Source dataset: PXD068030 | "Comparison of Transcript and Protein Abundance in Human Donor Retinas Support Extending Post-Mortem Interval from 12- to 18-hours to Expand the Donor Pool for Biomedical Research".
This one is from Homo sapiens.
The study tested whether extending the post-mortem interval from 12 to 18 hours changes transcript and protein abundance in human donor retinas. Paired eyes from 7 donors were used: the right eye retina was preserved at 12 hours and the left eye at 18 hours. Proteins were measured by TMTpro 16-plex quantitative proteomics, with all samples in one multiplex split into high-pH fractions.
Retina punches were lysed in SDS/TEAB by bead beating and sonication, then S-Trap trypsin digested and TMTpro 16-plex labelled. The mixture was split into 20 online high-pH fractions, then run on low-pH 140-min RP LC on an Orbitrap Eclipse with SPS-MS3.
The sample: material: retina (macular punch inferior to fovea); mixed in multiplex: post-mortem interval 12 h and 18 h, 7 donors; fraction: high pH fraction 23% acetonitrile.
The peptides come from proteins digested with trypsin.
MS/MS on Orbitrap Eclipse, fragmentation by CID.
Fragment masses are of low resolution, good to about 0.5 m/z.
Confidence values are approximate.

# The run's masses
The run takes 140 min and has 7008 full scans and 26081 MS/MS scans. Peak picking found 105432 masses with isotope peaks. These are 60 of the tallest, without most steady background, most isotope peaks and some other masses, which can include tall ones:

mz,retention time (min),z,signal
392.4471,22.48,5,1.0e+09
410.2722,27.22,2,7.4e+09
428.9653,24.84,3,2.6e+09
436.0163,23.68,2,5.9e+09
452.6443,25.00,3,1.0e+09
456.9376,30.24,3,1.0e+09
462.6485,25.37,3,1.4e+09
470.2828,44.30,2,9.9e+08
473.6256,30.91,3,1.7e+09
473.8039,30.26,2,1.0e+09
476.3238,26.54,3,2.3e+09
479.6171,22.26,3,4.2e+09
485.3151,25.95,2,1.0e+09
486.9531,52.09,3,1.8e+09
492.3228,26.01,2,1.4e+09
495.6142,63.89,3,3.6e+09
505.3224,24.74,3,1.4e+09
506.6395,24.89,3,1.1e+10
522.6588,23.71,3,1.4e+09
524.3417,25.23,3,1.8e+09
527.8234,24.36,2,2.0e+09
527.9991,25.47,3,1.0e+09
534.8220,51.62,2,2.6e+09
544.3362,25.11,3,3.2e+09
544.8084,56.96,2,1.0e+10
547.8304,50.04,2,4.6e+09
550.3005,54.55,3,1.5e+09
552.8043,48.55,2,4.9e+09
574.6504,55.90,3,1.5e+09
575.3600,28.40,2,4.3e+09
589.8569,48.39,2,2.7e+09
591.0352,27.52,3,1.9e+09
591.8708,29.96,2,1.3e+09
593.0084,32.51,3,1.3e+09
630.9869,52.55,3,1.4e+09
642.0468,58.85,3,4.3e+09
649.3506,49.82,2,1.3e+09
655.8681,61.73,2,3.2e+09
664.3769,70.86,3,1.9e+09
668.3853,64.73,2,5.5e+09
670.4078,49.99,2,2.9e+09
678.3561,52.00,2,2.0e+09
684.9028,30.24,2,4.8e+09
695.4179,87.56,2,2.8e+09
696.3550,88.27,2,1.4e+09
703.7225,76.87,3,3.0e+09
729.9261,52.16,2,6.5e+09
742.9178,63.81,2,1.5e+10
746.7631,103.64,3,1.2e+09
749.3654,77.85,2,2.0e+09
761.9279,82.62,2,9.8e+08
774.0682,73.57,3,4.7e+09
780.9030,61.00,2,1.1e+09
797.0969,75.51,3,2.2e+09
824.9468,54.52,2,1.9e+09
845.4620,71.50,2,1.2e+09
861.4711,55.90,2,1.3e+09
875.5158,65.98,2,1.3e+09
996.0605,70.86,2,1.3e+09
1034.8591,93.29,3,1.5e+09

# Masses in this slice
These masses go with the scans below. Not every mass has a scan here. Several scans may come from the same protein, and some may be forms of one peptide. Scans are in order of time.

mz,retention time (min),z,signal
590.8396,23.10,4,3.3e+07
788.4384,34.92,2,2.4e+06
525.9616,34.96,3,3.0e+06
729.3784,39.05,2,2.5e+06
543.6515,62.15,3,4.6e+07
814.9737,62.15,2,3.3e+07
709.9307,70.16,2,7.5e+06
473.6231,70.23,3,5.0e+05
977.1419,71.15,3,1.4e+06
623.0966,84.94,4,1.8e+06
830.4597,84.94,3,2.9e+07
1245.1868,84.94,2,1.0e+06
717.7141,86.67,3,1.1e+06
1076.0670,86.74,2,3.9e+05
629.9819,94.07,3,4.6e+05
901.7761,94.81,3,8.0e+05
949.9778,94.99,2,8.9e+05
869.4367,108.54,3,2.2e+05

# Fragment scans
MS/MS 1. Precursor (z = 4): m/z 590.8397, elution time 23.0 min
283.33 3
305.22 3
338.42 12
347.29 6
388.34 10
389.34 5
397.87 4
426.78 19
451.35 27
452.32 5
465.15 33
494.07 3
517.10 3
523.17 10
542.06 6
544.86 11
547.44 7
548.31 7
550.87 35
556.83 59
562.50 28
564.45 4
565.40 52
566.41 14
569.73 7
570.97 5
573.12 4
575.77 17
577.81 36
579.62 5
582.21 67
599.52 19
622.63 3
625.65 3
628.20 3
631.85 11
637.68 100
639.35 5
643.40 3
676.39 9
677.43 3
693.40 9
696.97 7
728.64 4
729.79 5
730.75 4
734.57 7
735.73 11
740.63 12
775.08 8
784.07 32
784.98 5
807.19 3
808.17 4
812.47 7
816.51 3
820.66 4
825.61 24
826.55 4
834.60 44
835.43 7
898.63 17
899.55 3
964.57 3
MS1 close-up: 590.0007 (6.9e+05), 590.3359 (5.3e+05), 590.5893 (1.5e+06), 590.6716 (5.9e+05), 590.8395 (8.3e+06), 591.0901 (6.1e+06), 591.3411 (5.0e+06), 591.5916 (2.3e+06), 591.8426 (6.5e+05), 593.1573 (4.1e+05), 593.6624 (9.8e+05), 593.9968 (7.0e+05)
Call: [+304.2071]-K[+304.2071]RPATDDSSTQNK[+304.2071] - confident
From: Cyclin-dependent kinase inhibitor 1B (CDKN1B, P46527)
Peaks accounted for:
283.33 3 ?
305.22 3 ?
338.42 12 ?
347.29 6 ?
388.34 10 ?
389.34 5 ?
397.87 4 ?
426.78 19 b6(3+)
451.35 27 y1
452.32 5 y1 isotope
465.15 33 b7(3+)
494.07 3 ?
517.10 3 ?
523.17 10 b9(3+)
542.06 6 ?
544.86 11 ?
547.44 7 ?
548.31 7 ?
550.87 35 ?
556.83 59 b10(3+)
562.50 28 ?
564.45 4 ?
565.40 52 y2
566.41 14 y2 isotope
569.73 7 ?
570.97 5 ?
573.12 4 ?
575.77 17 ?
577.81 36 ?
579.62 5 ?
582.21 67 b5(2+)
599.52 19 b11(3+) or y8(2+)
622.63 3 ?
625.65 3 ?
628.20 3 ?
631.85 11 ?
637.68 100 b12(3+)
639.35 5 b6(2+)
643.40 3 ?
676.39 9 y3-NH3
677.43 3 y3-NH3 isotope
693.40 9 y3
696.97 7 b7(2+)
728.64 4 ?
729.79 5 ?
730.75 4 ?
734.57 7 y11(2+)
735.73 11 ?
740.63 12 b8(2+)
775.08 8 ?
784.07 32 b9(2+)
784.98 5 ?
807.19 3 ?
808.17 4 ?
812.47 7 y12(2+)
816.51 3 ?
820.66 4 ?
825.61 24 b10-H2O(2+)
826.55 4 ?
834.60 44 b10(2+)
835.43 7 ?
898.63 17 b11(2+)
899.55 3 ?
964.57 3 ?

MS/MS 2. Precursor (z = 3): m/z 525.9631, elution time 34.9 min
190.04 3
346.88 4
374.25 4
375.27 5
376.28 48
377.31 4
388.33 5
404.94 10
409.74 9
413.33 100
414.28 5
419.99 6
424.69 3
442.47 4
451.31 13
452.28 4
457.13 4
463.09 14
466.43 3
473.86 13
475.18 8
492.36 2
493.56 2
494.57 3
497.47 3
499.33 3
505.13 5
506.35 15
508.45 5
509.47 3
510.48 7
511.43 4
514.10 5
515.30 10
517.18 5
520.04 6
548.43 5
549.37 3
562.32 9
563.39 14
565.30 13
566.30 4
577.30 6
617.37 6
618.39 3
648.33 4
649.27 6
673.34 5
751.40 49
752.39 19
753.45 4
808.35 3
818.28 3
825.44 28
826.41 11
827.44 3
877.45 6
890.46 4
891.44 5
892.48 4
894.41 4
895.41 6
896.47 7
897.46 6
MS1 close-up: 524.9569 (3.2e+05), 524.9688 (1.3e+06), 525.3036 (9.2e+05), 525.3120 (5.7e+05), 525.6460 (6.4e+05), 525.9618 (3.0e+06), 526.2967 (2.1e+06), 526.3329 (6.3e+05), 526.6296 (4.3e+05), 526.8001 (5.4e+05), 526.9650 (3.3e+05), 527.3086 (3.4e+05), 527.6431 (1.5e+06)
Call: [+42.0106]-M[+15.9949]EK[+304.2071]PYNK[+304.2071] - fairly confident
From: Transcription elongation factor A protein-like 3 (TCEAL3, Q969E4) (or a close relative)
Peaks accounted for:
190.04 3 b1
346.88 4 ?
374.25 4 ?
375.27 5 ?
376.28 48 b3(2+)
377.31 4 ?
388.33 5 ?
404.94 10 ?
409.74 9 ?
413.33 100 y4(2+)
414.28 5 ?
419.99 6 ?
424.69 3 ?
442.47 4 ?
451.31 13 y1
452.28 4 y1 isotope
457.13 4 ?
463.09 14 y6(3+)
466.43 3 ?
473.86 13 ?
475.18 8 ?
492.36 2 ?
493.56 2 ?
494.57 3 ?
497.47 3 ?
499.33 3 ?
505.13 5 ?
506.35 15 b5(2+)
508.45 5 ?
509.47 3 ?
510.48 7 ?
511.43 4 ?
514.10 5 ?
515.30 10 ?
517.18 5 ?
520.04 6 ?
548.43 5 ?
549.37 3 ?
562.32 9 ?
563.39 14 b6(2+)
565.30 13 y2
566.30 4 y2 isotope
577.30 6 ?
617.37 6 ?
618.39 3 ?
648.33 4 ?
649.27 6 ?
673.34 5 ?
751.40 49 b3
752.39 19 b3 isotope
753.45 4 ?
808.35 3 ?
818.28 3 ?
825.44 28 y4
826.41 11 y4 isotope
827.44 3 ?
877.45 6 ?
890.46 4 ?
891.44 5 ?
892.48 4 ?
894.41 4 ?
895.41 6 ?
896.47 7 ?
897.46 6 ?

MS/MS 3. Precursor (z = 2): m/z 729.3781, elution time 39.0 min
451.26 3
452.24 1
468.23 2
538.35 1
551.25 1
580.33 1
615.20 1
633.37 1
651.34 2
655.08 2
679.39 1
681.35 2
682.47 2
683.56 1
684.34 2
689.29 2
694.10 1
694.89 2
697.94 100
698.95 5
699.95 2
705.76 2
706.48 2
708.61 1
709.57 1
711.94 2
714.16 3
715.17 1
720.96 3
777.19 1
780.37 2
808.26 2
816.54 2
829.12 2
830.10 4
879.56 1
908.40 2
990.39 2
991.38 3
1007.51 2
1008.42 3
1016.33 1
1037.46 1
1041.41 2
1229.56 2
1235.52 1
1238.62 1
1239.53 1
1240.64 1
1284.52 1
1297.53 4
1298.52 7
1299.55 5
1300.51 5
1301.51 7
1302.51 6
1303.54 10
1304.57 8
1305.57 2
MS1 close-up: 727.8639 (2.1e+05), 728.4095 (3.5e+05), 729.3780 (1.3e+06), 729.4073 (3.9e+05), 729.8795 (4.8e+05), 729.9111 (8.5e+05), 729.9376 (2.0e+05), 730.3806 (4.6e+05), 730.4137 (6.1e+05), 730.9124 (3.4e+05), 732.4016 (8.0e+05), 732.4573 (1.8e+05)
Call: no peptide assigned

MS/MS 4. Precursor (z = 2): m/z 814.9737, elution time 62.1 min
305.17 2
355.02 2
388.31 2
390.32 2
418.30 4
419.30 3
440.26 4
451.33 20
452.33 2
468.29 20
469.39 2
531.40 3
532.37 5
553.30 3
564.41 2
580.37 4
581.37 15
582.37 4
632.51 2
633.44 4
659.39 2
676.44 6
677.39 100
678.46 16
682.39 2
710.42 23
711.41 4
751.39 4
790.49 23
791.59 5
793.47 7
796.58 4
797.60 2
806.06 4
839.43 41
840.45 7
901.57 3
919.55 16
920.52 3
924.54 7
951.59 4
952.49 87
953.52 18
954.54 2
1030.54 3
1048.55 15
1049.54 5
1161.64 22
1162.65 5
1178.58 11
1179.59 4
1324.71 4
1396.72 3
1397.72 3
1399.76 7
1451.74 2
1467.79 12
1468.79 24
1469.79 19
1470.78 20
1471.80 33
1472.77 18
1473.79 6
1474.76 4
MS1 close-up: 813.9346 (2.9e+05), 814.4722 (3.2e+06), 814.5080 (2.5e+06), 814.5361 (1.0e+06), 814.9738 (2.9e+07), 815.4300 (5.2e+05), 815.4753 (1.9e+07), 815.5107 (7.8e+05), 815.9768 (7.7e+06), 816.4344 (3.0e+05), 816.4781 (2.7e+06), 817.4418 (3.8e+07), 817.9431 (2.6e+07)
Call: [+304.2071]-YLEELPEK[+304.2071] - confident
From: Glutathione S-transferase Mu 1 (GSTM1, P09488) (or a close relative)
Peaks accounted for:
305.17 2 ?
355.02 2 ?
388.31 2 ?
390.32 2 ?
418.30 4 ?
419.30 3 ?
440.26 4 a1
451.33 20 y1
452.33 2 y1 isotope
468.29 20 b1
469.39 2 b1 isotope
531.40 3 ?
532.37 5 ?
553.30 3 a2
564.41 2 ?
580.37 4 y2
581.37 15 b2
582.37 4 b2 isotope
632.51 2 ?
633.44 4 ?
659.39 2 y3-H2O
676.44 6 ?
677.39 100 y3
678.46 16 y3 isotope
682.39 2 a3
710.42 23 b3
711.41 4 b3 isotope
751.39 4 ?
790.49 23 y4
791.59 5 y4 isotope
793.47 7 ?
796.58 4 ?
797.60 2 ?
806.06 4 prec-H2O(2+)
839.43 41 b4
840.45 7 b4 isotope
901.57 3 y5-H2O
919.55 16 y5
920.52 3 y5 isotope
924.54 7 a5
951.59 4 ?
952.49 87 b5
953.52 18 b5 isotope
954.54 2 ?
1030.54 3 y6-H2O
1048.55 15 y6
1049.54 5 b6
1161.64 22 y7
1162.65 5 y7 isotope
1178.58 11 b7
1179.59 4 b7 isotope
1324.71 4 ?
1396.72 3 ?
1397.72 3 ?
1399.76 7 ?
1451.74 2 ?
1467.79 12 ?
1468.79 24 ?
1469.79 19 ?
1470.78 20 ?
1471.80 33 ?
1472.77 18 ?
1473.79 6 ?
1474.76 4 ?

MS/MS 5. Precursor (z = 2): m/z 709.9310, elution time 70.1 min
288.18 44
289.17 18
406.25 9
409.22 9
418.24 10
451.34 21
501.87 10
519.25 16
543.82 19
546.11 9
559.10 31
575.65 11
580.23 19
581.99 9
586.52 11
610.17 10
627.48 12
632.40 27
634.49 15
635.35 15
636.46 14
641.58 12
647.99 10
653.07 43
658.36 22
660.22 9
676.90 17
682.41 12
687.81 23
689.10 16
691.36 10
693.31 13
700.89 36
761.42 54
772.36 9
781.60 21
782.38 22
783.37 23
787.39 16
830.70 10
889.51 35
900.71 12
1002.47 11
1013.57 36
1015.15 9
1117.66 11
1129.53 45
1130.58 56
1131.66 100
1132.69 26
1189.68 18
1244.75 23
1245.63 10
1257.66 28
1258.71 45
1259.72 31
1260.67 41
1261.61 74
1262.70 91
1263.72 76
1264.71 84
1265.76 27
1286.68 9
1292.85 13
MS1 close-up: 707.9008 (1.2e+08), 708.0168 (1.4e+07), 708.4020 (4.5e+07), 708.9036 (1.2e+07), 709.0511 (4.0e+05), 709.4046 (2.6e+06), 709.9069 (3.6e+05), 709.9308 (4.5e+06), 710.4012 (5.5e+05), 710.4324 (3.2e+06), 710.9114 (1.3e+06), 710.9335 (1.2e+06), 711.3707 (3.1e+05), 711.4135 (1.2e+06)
Call: [+304.2071]-TLIEQIELR - confident
From: Conserved oligomeric Golgi complex subunit 3 (COG3, Q96JB2)
Peaks accounted for:
288.18 44 y2
289.17 18 ?
406.25 9 b1
409.22 9 ?
418.24 10 ?
451.34 21 ?
501.87 10 ?
519.25 16 b2
543.82 19 ?
546.11 9 ?
559.10 31 ?
575.65 11 ?
580.23 19 ?
581.99 9 ?
586.52 11 ?
610.17 10 ?
627.48 12 ?
632.40 27 b3
634.49 15 ?
635.35 15 ?
636.46 14 ?
641.58 12 ?
647.99 10 ?
653.07 43 ?
658.36 22 y5
660.22 9 ?
676.90 17 ?
682.41 12 ?
687.81 23 ?
689.10 16 ?
691.36 10 ?
693.31 13 ?
700.89 36 prec-H2O(2+)
761.42 54 b4
772.36 9 ?
781.60 21 ?
782.38 22 ?
783.37 23 ?
787.39 16 y6
830.70 10 ?
889.51 35 b5
900.71 12 ?
1002.47 11 b6
1013.57 36 y8
1015.15 9 ?
1117.66 11 ?
1129.53 45 ?
1130.58 56 ?
1131.66 100 b7
1132.69 26 b7 isotope
1189.68 18 ?
1244.75 23 b8
1245.63 10 b8 isotope
1257.66 28 ?
1258.71 45 ?
1259.72 31 ?
1260.67 41 ?
1261.61 74 ?
1262.70 91 ?
1263.72 76 ?
1264.71 84 ?
1265.76 27 ?
1286.68 9 ?
1292.85 13 ?

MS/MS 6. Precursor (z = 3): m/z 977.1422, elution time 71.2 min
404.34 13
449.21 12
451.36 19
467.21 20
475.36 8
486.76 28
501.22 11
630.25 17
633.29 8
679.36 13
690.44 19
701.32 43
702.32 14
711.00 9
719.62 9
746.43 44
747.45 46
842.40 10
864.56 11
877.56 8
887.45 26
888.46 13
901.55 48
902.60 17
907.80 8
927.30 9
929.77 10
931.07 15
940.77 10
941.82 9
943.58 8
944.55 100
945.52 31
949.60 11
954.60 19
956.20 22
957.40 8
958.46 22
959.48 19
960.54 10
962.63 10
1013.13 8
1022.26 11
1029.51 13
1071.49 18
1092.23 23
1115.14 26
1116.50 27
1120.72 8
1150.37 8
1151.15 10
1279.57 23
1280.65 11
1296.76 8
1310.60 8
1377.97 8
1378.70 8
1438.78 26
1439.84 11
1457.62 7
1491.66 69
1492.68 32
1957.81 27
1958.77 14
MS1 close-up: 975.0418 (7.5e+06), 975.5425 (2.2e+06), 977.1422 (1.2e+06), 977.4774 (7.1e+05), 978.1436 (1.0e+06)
Call: [+304.2071]-VATGGGPGAPPGSQPDYSAAWAEYYR - confident
From: Far upstream element-binding protein 2 (KHSRP, Q92945)
Peaks accounted for:
404.34 13 b1
449.21 12 ?
451.36 19 b8(2+)
467.21 20 ?
475.36 8 b2
486.76 28 b9(2+)
501.22 11 y3
630.25 17 y4
633.29 8 b4
679.36 13 ?
690.44 19 b5
701.32 43 y5
702.32 14 y5 isotope
711.00 9 b14-H2O(2+)
719.62 9 ?
746.43 44 y12(2+)
747.45 46 b6
842.40 10 ?
864.56 11 ?
877.56 8 ?
887.45 26 y6
888.46 13 y6 isotope
901.55 48 b8
902.60 17 b8 isotope
907.80 8 b17(2+)
927.30 9 ?
929.77 10 ?
931.07 15 y16(2+)
940.77 10 ?
941.82 9 ?
943.58 8 ?
944.55 100 a9
945.52 31 ?
949.60 11 ?
954.60 19 b9-H2O
956.20 22 ?
957.40 8 ?
958.46 22 y7
959.48 19 ?
960.54 10 ?
962.63 10 ?
1013.13 8 b20-H2O(2+)
1022.26 11 b20(2+)
1029.51 13 y8
1071.49 18 ?
1092.23 23 y20(2+)
1115.14 26 b21(2+)
1116.50 27 y9
1120.72 8 y21(2+)
1150.37 8 ?
1151.15 10 ?
1279.57 23 y10
1280.65 11 y10 isotope
1296.76 8 b24(2+)
1310.60 8 b13
1377.97 8 b25(2+)
1378.70 8 ?
1438.78 26 b14
1439.84 11 b14 isotope
1457.62 7 ?
1491.66 69 y12
1492.68 32 y12 isotope
1957.81 27 y17
1958.77 14 y17 isotope

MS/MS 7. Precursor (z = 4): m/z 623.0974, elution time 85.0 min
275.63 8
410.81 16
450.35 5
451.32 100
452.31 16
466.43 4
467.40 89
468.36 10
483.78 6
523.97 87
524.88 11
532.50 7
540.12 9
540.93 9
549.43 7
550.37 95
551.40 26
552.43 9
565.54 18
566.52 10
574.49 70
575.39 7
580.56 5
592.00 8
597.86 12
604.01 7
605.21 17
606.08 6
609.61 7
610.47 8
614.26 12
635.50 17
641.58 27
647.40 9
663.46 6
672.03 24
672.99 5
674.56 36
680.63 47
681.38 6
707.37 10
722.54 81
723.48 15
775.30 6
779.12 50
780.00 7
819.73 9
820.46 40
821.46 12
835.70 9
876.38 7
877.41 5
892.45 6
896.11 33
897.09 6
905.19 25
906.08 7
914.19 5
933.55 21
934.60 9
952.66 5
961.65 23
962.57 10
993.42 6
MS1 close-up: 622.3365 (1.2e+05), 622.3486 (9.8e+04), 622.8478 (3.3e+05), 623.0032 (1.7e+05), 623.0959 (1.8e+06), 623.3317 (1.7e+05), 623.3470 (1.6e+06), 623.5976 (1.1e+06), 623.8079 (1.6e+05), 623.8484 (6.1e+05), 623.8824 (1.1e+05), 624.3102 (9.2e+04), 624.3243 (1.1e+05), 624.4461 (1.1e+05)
Call: [+304.2071]-EASDIILTDDNFTSIVK[+304.2071] - confident
From: Plasma membrane calcium-transporting ATPase 4 (ATP2B4, P23634) (or a close relative)
Peaks accounted for:
275.63 8 ?
410.81 16 ?
450.35 5 ?
451.32 100 y1
452.31 16 y1 isotope
466.43 4 ?
467.40 89 b6(2+)
468.36 10 ?
483.78 6 ?
523.97 87 b7(2+)
524.88 11 ?
532.50 7 ?
540.12 9 ?
540.93 9 ?
549.43 7 ?
550.37 95 y2
551.40 26 y2 isotope
552.43 9 ?
565.54 18 b8-H2O(2+)
566.52 10 ?
574.49 70 b8(2+)
575.39 7 ?
580.56 5 ?
592.00 8 ?
597.86 12 ?
604.01 7 ?
605.21 17 ?
606.08 6 ?
609.61 7 ?
610.47 8 ?
614.26 12 y8(2+)
635.50 17 ?
641.58 27 ?
647.40 9 ?
663.46 6 y3
672.03 24 y9(2+)
672.99 5 ?
674.56 36 ?
680.63 47 b10-H2O(2+)
681.38 6 ?
707.37 10 b4
722.54 81 y10(2+)
723.48 15 ?
775.30 6 ?
779.12 50 y11(2+)
780.00 7 ?
819.73 9 ?
820.46 40 b5
821.46 12 b5 isotope
835.70 9 y12(2+)
876.38 7 ?
877.41 5 ?
892.45 6 ?
896.11 33 ?
897.09 6 ?
905.19 25 b14-H2O(2+)
906.08 7 ?
914.19 5 b14(2+)
933.55 21 b6
934.60 9 b6 isotope
952.66 5 ?
961.65 23 b15-H2O(2+)
962.57 10 ?
993.42 6 ?

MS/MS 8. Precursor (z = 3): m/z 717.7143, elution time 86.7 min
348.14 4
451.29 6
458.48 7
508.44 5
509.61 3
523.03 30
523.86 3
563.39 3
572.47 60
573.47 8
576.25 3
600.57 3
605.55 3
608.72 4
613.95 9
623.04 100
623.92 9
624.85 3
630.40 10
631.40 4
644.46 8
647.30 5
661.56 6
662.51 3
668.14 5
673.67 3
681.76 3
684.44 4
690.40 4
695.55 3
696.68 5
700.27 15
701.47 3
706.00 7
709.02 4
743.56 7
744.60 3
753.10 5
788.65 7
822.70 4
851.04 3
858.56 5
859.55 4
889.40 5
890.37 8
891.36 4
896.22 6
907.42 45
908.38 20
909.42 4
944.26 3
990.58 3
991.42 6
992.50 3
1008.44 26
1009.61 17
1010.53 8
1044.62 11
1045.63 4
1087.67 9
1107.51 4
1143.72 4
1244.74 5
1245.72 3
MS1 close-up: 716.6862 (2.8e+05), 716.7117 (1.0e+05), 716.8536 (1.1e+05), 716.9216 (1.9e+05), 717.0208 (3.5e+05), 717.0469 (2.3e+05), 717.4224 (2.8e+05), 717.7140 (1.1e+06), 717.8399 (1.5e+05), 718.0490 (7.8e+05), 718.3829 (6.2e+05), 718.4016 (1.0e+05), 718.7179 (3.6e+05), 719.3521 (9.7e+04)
Call: [+304.2071]-VLLLDGEVTPYANTNNN - confident
From: Plasma membrane calcium-transporting ATPase 4 (ATP2B4, P23634)
Peaks accounted for:
348.14 4 ?
451.29 6 ?
458.48 7 ?
508.44 5 ?
509.61 3 ?
523.03 30 b7(2+)
523.86 3 ?
563.39 3 ?
572.47 60 b8(2+)
573.47 8 ?
576.25 3 y5
600.57 3 ?
605.55 3 ?
608.72 4 ?
613.95 9 b9-H2O(2+)
623.04 100 b9(2+)
623.92 9 ?
624.85 3 ?
630.40 10 b3
631.40 4 b3 isotope
644.46 8 ?
647.30 5 y6
661.56 6 ?
662.51 3 ?
668.14 5 ?
673.67 3 ?
681.76 3 ?
684.44 4 ?
690.40 4 ?
695.55 3 ?
696.68 5 ?
700.27 15 ?
701.47 3 ?
706.00 7 ?
709.02 4 ?
743.56 7 b4
744.60 3 b4 isotope
753.10 5 ?
788.65 7 ?
822.70 4 ?
851.04 3 ?
858.56 5 b5
859.55 4 ?
889.40 5 y8-H2O
890.37 8 y8-NH3
891.36 4 y8-NH3 isotope
896.22 6 ?
907.42 45 y8
908.38 20 y8 isotope
909.42 4 ?
944.26 3 ?
990.58 3 ?
991.42 6 y9-NH3
992.50 3 y9-NH3 isotope
1008.44 26 y9
1009.61 17 y9 isotope
1010.53 8 ?
1044.62 11 b7
1045.63 4 b7 isotope
1087.67 9 ?
1107.51 4 y10
1143.72 4 b8
1244.74 5 b9
1245.72 3 b9 isotope

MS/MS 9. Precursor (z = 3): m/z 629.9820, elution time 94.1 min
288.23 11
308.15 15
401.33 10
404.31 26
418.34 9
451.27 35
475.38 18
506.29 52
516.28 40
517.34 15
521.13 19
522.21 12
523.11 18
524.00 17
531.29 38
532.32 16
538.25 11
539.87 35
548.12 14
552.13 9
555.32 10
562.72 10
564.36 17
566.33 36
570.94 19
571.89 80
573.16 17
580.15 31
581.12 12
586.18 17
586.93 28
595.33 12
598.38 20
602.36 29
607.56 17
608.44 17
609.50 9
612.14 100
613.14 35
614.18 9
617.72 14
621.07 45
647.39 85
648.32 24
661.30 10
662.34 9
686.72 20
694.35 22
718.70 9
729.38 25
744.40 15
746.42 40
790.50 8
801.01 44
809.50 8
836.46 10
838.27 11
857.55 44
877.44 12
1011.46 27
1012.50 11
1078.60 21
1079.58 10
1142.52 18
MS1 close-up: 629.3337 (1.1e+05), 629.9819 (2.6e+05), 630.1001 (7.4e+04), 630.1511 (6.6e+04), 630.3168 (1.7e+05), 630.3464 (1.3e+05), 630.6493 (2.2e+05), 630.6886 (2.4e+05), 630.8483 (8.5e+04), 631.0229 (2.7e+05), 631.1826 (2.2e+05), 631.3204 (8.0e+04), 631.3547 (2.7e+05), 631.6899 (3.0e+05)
Call: [+304.2071]-VQQAC[+47.9847]EMVMDILR - leaning
From: Far upstream element-binding protein 2 (KHSRP, Q92945), if the peptide is right
Peaks accounted for:
288.23 11 y2
308.15 15 ?
401.33 10 y3
404.31 26 b1
418.34 9 ?
451.27 35 ?
475.38 18 ?
506.29 52 b6(2+)
516.28 40 y4
517.34 15 y4 isotope
521.13 19 ?
522.21 12 ?
523.11 18 ?
524.00 17 ?
531.29 38 ?
532.32 16 ?
538.25 11 ?
539.87 35 ?
548.12 14 ?
552.13 9 ?
555.32 10 ?
562.72 10 b7-H2O(2+)
564.36 17 ?
566.33 36 ?
570.94 19 ?
571.89 80 b7(2+)
573.16 17 ?
580.15 31 ?
581.12 12 ?
586.18 17 ?
586.93 28 ?
595.33 12 ?
598.38 20 ?
602.36 29 ?
607.56 17 ?
608.44 17 ?
609.50 9 ?
612.14 100 ?
613.14 35 ?
614.18 9 ?
617.72 14 ?
621.07 45 b8(2+)
647.39 85 y5
648.32 24 y5 isotope
661.30 10 ?
662.34 9 ?
686.72 20 b9(2+)
694.35 22 ?
718.70 9 ?
729.38 25 y6-NH3
744.40 15 b10(2+)
746.42 40 y6
790.50 8 ?
801.01 44 b11(2+)
809.50 8 ?
836.46 10 ?
838.27 11 ?
857.55 44 b12(2+)
877.44 12 y7
1011.46 27 b6
1012.50 11 b6 isotope
1078.60 21 ?
1079.58 10 ?
1142.52 18 b7

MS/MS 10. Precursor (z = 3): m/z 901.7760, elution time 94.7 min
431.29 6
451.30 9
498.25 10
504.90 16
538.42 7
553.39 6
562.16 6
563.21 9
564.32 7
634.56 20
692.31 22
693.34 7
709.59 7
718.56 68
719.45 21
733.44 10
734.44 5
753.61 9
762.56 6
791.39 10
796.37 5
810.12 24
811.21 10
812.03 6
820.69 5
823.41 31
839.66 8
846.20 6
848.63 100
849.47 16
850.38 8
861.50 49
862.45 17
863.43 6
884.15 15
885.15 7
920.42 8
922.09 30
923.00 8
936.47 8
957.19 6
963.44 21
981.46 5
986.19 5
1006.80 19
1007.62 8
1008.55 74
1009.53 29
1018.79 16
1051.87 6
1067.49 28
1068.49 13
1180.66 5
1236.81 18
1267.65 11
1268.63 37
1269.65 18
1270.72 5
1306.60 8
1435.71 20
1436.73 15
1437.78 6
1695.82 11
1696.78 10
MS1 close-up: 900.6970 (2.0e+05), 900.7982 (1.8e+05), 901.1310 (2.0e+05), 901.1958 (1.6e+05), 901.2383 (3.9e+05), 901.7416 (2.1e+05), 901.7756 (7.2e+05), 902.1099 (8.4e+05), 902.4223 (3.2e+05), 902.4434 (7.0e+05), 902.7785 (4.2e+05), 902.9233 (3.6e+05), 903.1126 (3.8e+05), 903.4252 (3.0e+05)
Call: [+304.2071]-VDDVQFPYPASIFEVEEDSGR - confident
From: Protocadherin-15 (PCDH15, Q96QU1)
Peaks accounted for:
431.29 6 b5(2+)
451.30 9 ?
498.25 10 ?
504.90 16 b6(2+)
538.42 7 ?
553.39 6 b7(2+)
562.16 6 ?
563.21 9 y5
564.32 7 ?
634.56 20 y11(2+)
692.31 22 y6
693.34 7 y6 isotope
709.59 7 ?
718.56 68 y13(2+)
719.45 21 ?
733.44 10 b4
734.44 5 b4 isotope
753.61 9 b11-H2O(2+)
762.56 6 b11(2+)
791.39 10 y7
796.37 5 ?
810.12 24 b12-H2O(2+)
811.21 10 ?
812.03 6 ?
820.69 5 ?
823.41 31 ?
839.66 8 ?
846.20 6 ?
848.63 100 y15(2+)
849.47 16 ?
850.38 8 ?
861.50 49 b5
862.45 17 b5 isotope
863.43 6 ?
884.15 15 ?
885.15 7 ?
920.42 8 y8
922.09 30 y16(2+)
923.00 8 ?
936.47 8 ?
957.19 6 b14(2+)
963.44 21 ?
981.46 5 ?
986.19 5 y17(2+)
1006.80 19 b15(2+)
1007.62 8 ?
1008.55 74 b6
1009.53 29 b6 isotope
1018.79 16 ?
1051.87 6 ?
1067.49 28 y9
1068.49 13 y9 isotope
1180.66 5 y10
1236.81 18 b19(2+)
1267.65 11 y11
1268.63 37 b8
1269.65 18 b8 isotope
1270.72 5 ?
1306.60 8 ?
1435.71 20 y13
1436.73 15 ?
1437.78 6 ?
1695.82 11 y15
1696.78 10 y15 isotope

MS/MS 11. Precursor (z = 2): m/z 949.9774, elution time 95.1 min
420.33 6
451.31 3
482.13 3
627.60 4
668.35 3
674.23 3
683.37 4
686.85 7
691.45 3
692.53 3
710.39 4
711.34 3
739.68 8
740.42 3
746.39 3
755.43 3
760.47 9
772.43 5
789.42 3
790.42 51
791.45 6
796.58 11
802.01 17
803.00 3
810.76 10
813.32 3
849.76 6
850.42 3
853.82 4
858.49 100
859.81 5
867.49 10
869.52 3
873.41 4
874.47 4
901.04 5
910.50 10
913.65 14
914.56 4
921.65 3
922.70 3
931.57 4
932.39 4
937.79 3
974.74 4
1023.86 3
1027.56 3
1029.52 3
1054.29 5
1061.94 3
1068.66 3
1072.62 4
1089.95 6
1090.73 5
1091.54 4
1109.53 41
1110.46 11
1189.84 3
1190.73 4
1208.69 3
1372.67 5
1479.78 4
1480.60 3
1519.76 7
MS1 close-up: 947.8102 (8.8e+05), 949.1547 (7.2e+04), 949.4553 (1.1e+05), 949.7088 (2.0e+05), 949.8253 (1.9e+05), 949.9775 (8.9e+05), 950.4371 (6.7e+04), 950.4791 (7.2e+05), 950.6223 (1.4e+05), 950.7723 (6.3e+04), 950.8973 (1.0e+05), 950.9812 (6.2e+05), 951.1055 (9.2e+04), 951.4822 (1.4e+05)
Call: [+304.2071]-DPSSVPNADNAFTLF - fairly confident
From: Conserved oligomeric Golgi complex subunit 3 (COG3, Q96JB2)
Peaks accounted for:
420.33 6 b1
451.31 3 ?
482.13 3 ?
627.60 4 ?
668.35 3 ?
674.23 3 ?
683.37 4 ?
686.85 7 ?
691.45 3 b4
692.53 3 ?
710.39 4 ?
711.34 3 ?
739.68 8 ?
740.42 3 ?
746.39 3 ?
755.43 3 ?
760.47 9 ?
772.43 5 b5-H2O
789.42 3 ?
790.42 51 b5
791.45 6 b5 isotope
796.58 11 ?
802.01 17 ?
803.00 3 ?
810.76 10 ?
813.32 3 ?
849.76 6 ?
850.42 3 ?
853.82 4 ?
858.49 100 ?
859.81 5 ?
867.49 10 ?
869.52 3 b6-H2O
873.41 4 ?
874.47 4 ?
901.04 5 ?
910.50 10 ?
913.65 14 ?
914.56 4 ?
921.65 3 ?
922.70 3 ?
931.57 4 ?
932.39 4 ?
937.79 3 ?
974.74 4 ?
1023.86 3 ?
1027.56 3 ?
1029.52 3 ?
1054.29 5 ?
1061.94 3 ?
1068.66 3 ?
1072.62 4 b8
1089.95 6 ?
1090.73 5 ?
1091.54 4 ?
1109.53 41 y10
1110.46 11 y10 isotope
1189.84 3 ?
1190.73 4 ?
1208.69 3 y11
1372.67 5 b11
1479.78 4 y14
1480.60 3 y14 isotope
1519.76 7 b12

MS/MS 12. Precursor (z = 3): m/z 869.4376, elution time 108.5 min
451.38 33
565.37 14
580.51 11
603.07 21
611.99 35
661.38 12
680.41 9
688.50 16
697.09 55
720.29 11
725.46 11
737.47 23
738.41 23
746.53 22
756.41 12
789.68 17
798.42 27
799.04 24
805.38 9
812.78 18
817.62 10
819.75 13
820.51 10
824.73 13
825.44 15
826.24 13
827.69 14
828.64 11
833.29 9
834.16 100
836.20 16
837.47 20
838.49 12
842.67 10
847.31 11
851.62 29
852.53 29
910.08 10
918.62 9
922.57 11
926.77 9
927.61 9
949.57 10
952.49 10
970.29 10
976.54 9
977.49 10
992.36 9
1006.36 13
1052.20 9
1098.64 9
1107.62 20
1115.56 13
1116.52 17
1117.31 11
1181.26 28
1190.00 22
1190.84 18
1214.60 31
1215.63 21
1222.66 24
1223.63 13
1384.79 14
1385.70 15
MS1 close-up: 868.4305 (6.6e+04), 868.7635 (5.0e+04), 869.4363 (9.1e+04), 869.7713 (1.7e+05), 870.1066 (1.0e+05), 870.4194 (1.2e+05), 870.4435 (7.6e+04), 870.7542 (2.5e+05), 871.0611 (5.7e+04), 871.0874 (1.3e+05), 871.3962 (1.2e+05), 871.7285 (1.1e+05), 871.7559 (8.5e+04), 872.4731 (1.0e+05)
Call: NIFESFVDYVAVEQLDGDNK[+304.2071] - confident
From: Ubiquitin carboxyl-terminal hydrolase 7 (USP7, Q93009)
Peaks accounted for:
451.38 33 y1
565.37 14 y2
580.51 11 ?
603.07 21 ?
611.99 35 y8(2+)
661.38 12 y9(2+)
680.41 9 y3
688.50 16 ?
697.09 55 y10(2+)
720.29 11 ?
725.46 11 ?
737.47 23 y4
738.41 23 ?
746.53 22 y11(2+)
756.41 12 ?
789.68 17 ?
798.42 27 ?
799.04 24 ?
805.38 9 ?
812.78 18 ?
817.62 10 ?
819.75 13 ?
820.51 10 ?
824.73 13 ?
825.44 15 ?
826.24 13 ?
827.69 14 ?
828.64 11 ?
833.29 9 ?
834.16 100 ?
836.20 16 ?
837.47 20 b7
838.49 12 b7 isotope
842.67 10 ?
847.31 11 ?
851.62 29 ?
852.53 29 y5
910.08 10 ?
918.62 9 ?
922.57 11 ?
926.77 9 ?
927.61 9 ?
949.57 10 ?
952.49 10 b8
970.29 10 ?
976.54 9 ?
977.49 10 ?
992.36 9 ?
1006.36 13 ?
1052.20 9 y16(2+)
1098.64 9 ?
1107.62 20 ?
1115.56 13 b9
1116.52 17 y17(2+)
1117.31 11 ?
1181.26 28 ?
1190.00 22 ?
1190.84 18 ?
1214.60 31 b10
1215.63 21 b10 isotope
1222.66 24 y8
1223.63 13 y8 isotope
1384.79 14 b12
1385.70 15 b12 isotope

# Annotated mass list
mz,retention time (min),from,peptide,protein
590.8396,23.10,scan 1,[+304.2071]-K[+304.2071]RPATDDSSTQNK[+304.2071],CDKN1B
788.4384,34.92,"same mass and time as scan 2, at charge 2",[+42.0106]-M[+15.9949]EK[+304.2071]PYNK[+304.2071],TCEAL3 (or a close relative)
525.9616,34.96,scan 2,[+42.0106]-M[+15.9949]EK[+304.2071]PYNK[+304.2071],TCEAL3 (or a close relative)
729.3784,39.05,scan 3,unknown,-
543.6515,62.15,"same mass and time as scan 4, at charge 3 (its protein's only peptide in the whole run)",[+304.2071]-YLEELPEK[+304.2071],GSTM1 (or a close relative) (rests on one peptide)
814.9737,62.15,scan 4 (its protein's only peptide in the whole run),[+304.2071]-YLEELPEK[+304.2071],GSTM1 (or a close relative) (rests on one peptide)
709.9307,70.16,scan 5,[+304.2071]-TLIEQIELR,COG3
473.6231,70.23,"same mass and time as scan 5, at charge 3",[+304.2071]-TLIEQIELR,COG3
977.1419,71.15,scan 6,[+304.2071]-VATGGGPGAPPGSQPDYSAAWAEYYR,KHSRP
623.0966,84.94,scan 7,[+304.2071]-EASDIILTDDNFTSIVK[+304.2071],ATP2B4 (or a close relative)
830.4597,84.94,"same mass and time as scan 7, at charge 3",[+304.2071]-EASDIILTDDNFTSIVK[+304.2071],ATP2B4 (or a close relative)
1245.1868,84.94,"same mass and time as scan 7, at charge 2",[+304.2071]-EASDIILTDDNFTSIVK[+304.2071],ATP2B4 (or a close relative)
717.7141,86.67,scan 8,[+304.2071]-VLLLDGEVTPYANTNNN,ATP2B4
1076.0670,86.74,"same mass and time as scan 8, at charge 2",[+304.2071]-VLLLDGEVTPYANTNNN,ATP2B4
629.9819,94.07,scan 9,[+304.2071]-VQQAC[+47.9847]EMVMDILR (uncertain),"KHSRP, if the peptide is right"
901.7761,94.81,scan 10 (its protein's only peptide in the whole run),[+304.2071]-VDDVQFPYPASIFEVEEDSGR,PCDH15 (rests on one peptide)
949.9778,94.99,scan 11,[+304.2071]-DPSSVPNADNAFTLF,COG3
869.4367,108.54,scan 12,NIFESFVDYVAVEQLDGDNK[+304.2071],USP7

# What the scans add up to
- Scans 5 and 11: 2 peptides of Conserved oligomeric Golgi complex subunit 3 (COG3, Q96JB2). These scans cover residues 282-296 and 309-317 of its 828 residues.
- Scans 7 and 8: 2 peptides of Plasma membrane calcium-transporting ATPase 4 (ATP2B4, P23634). These scans cover residues 812-828 and 1202-1218 of its 1241 residues. 1 of the peptides could also come from a close relative.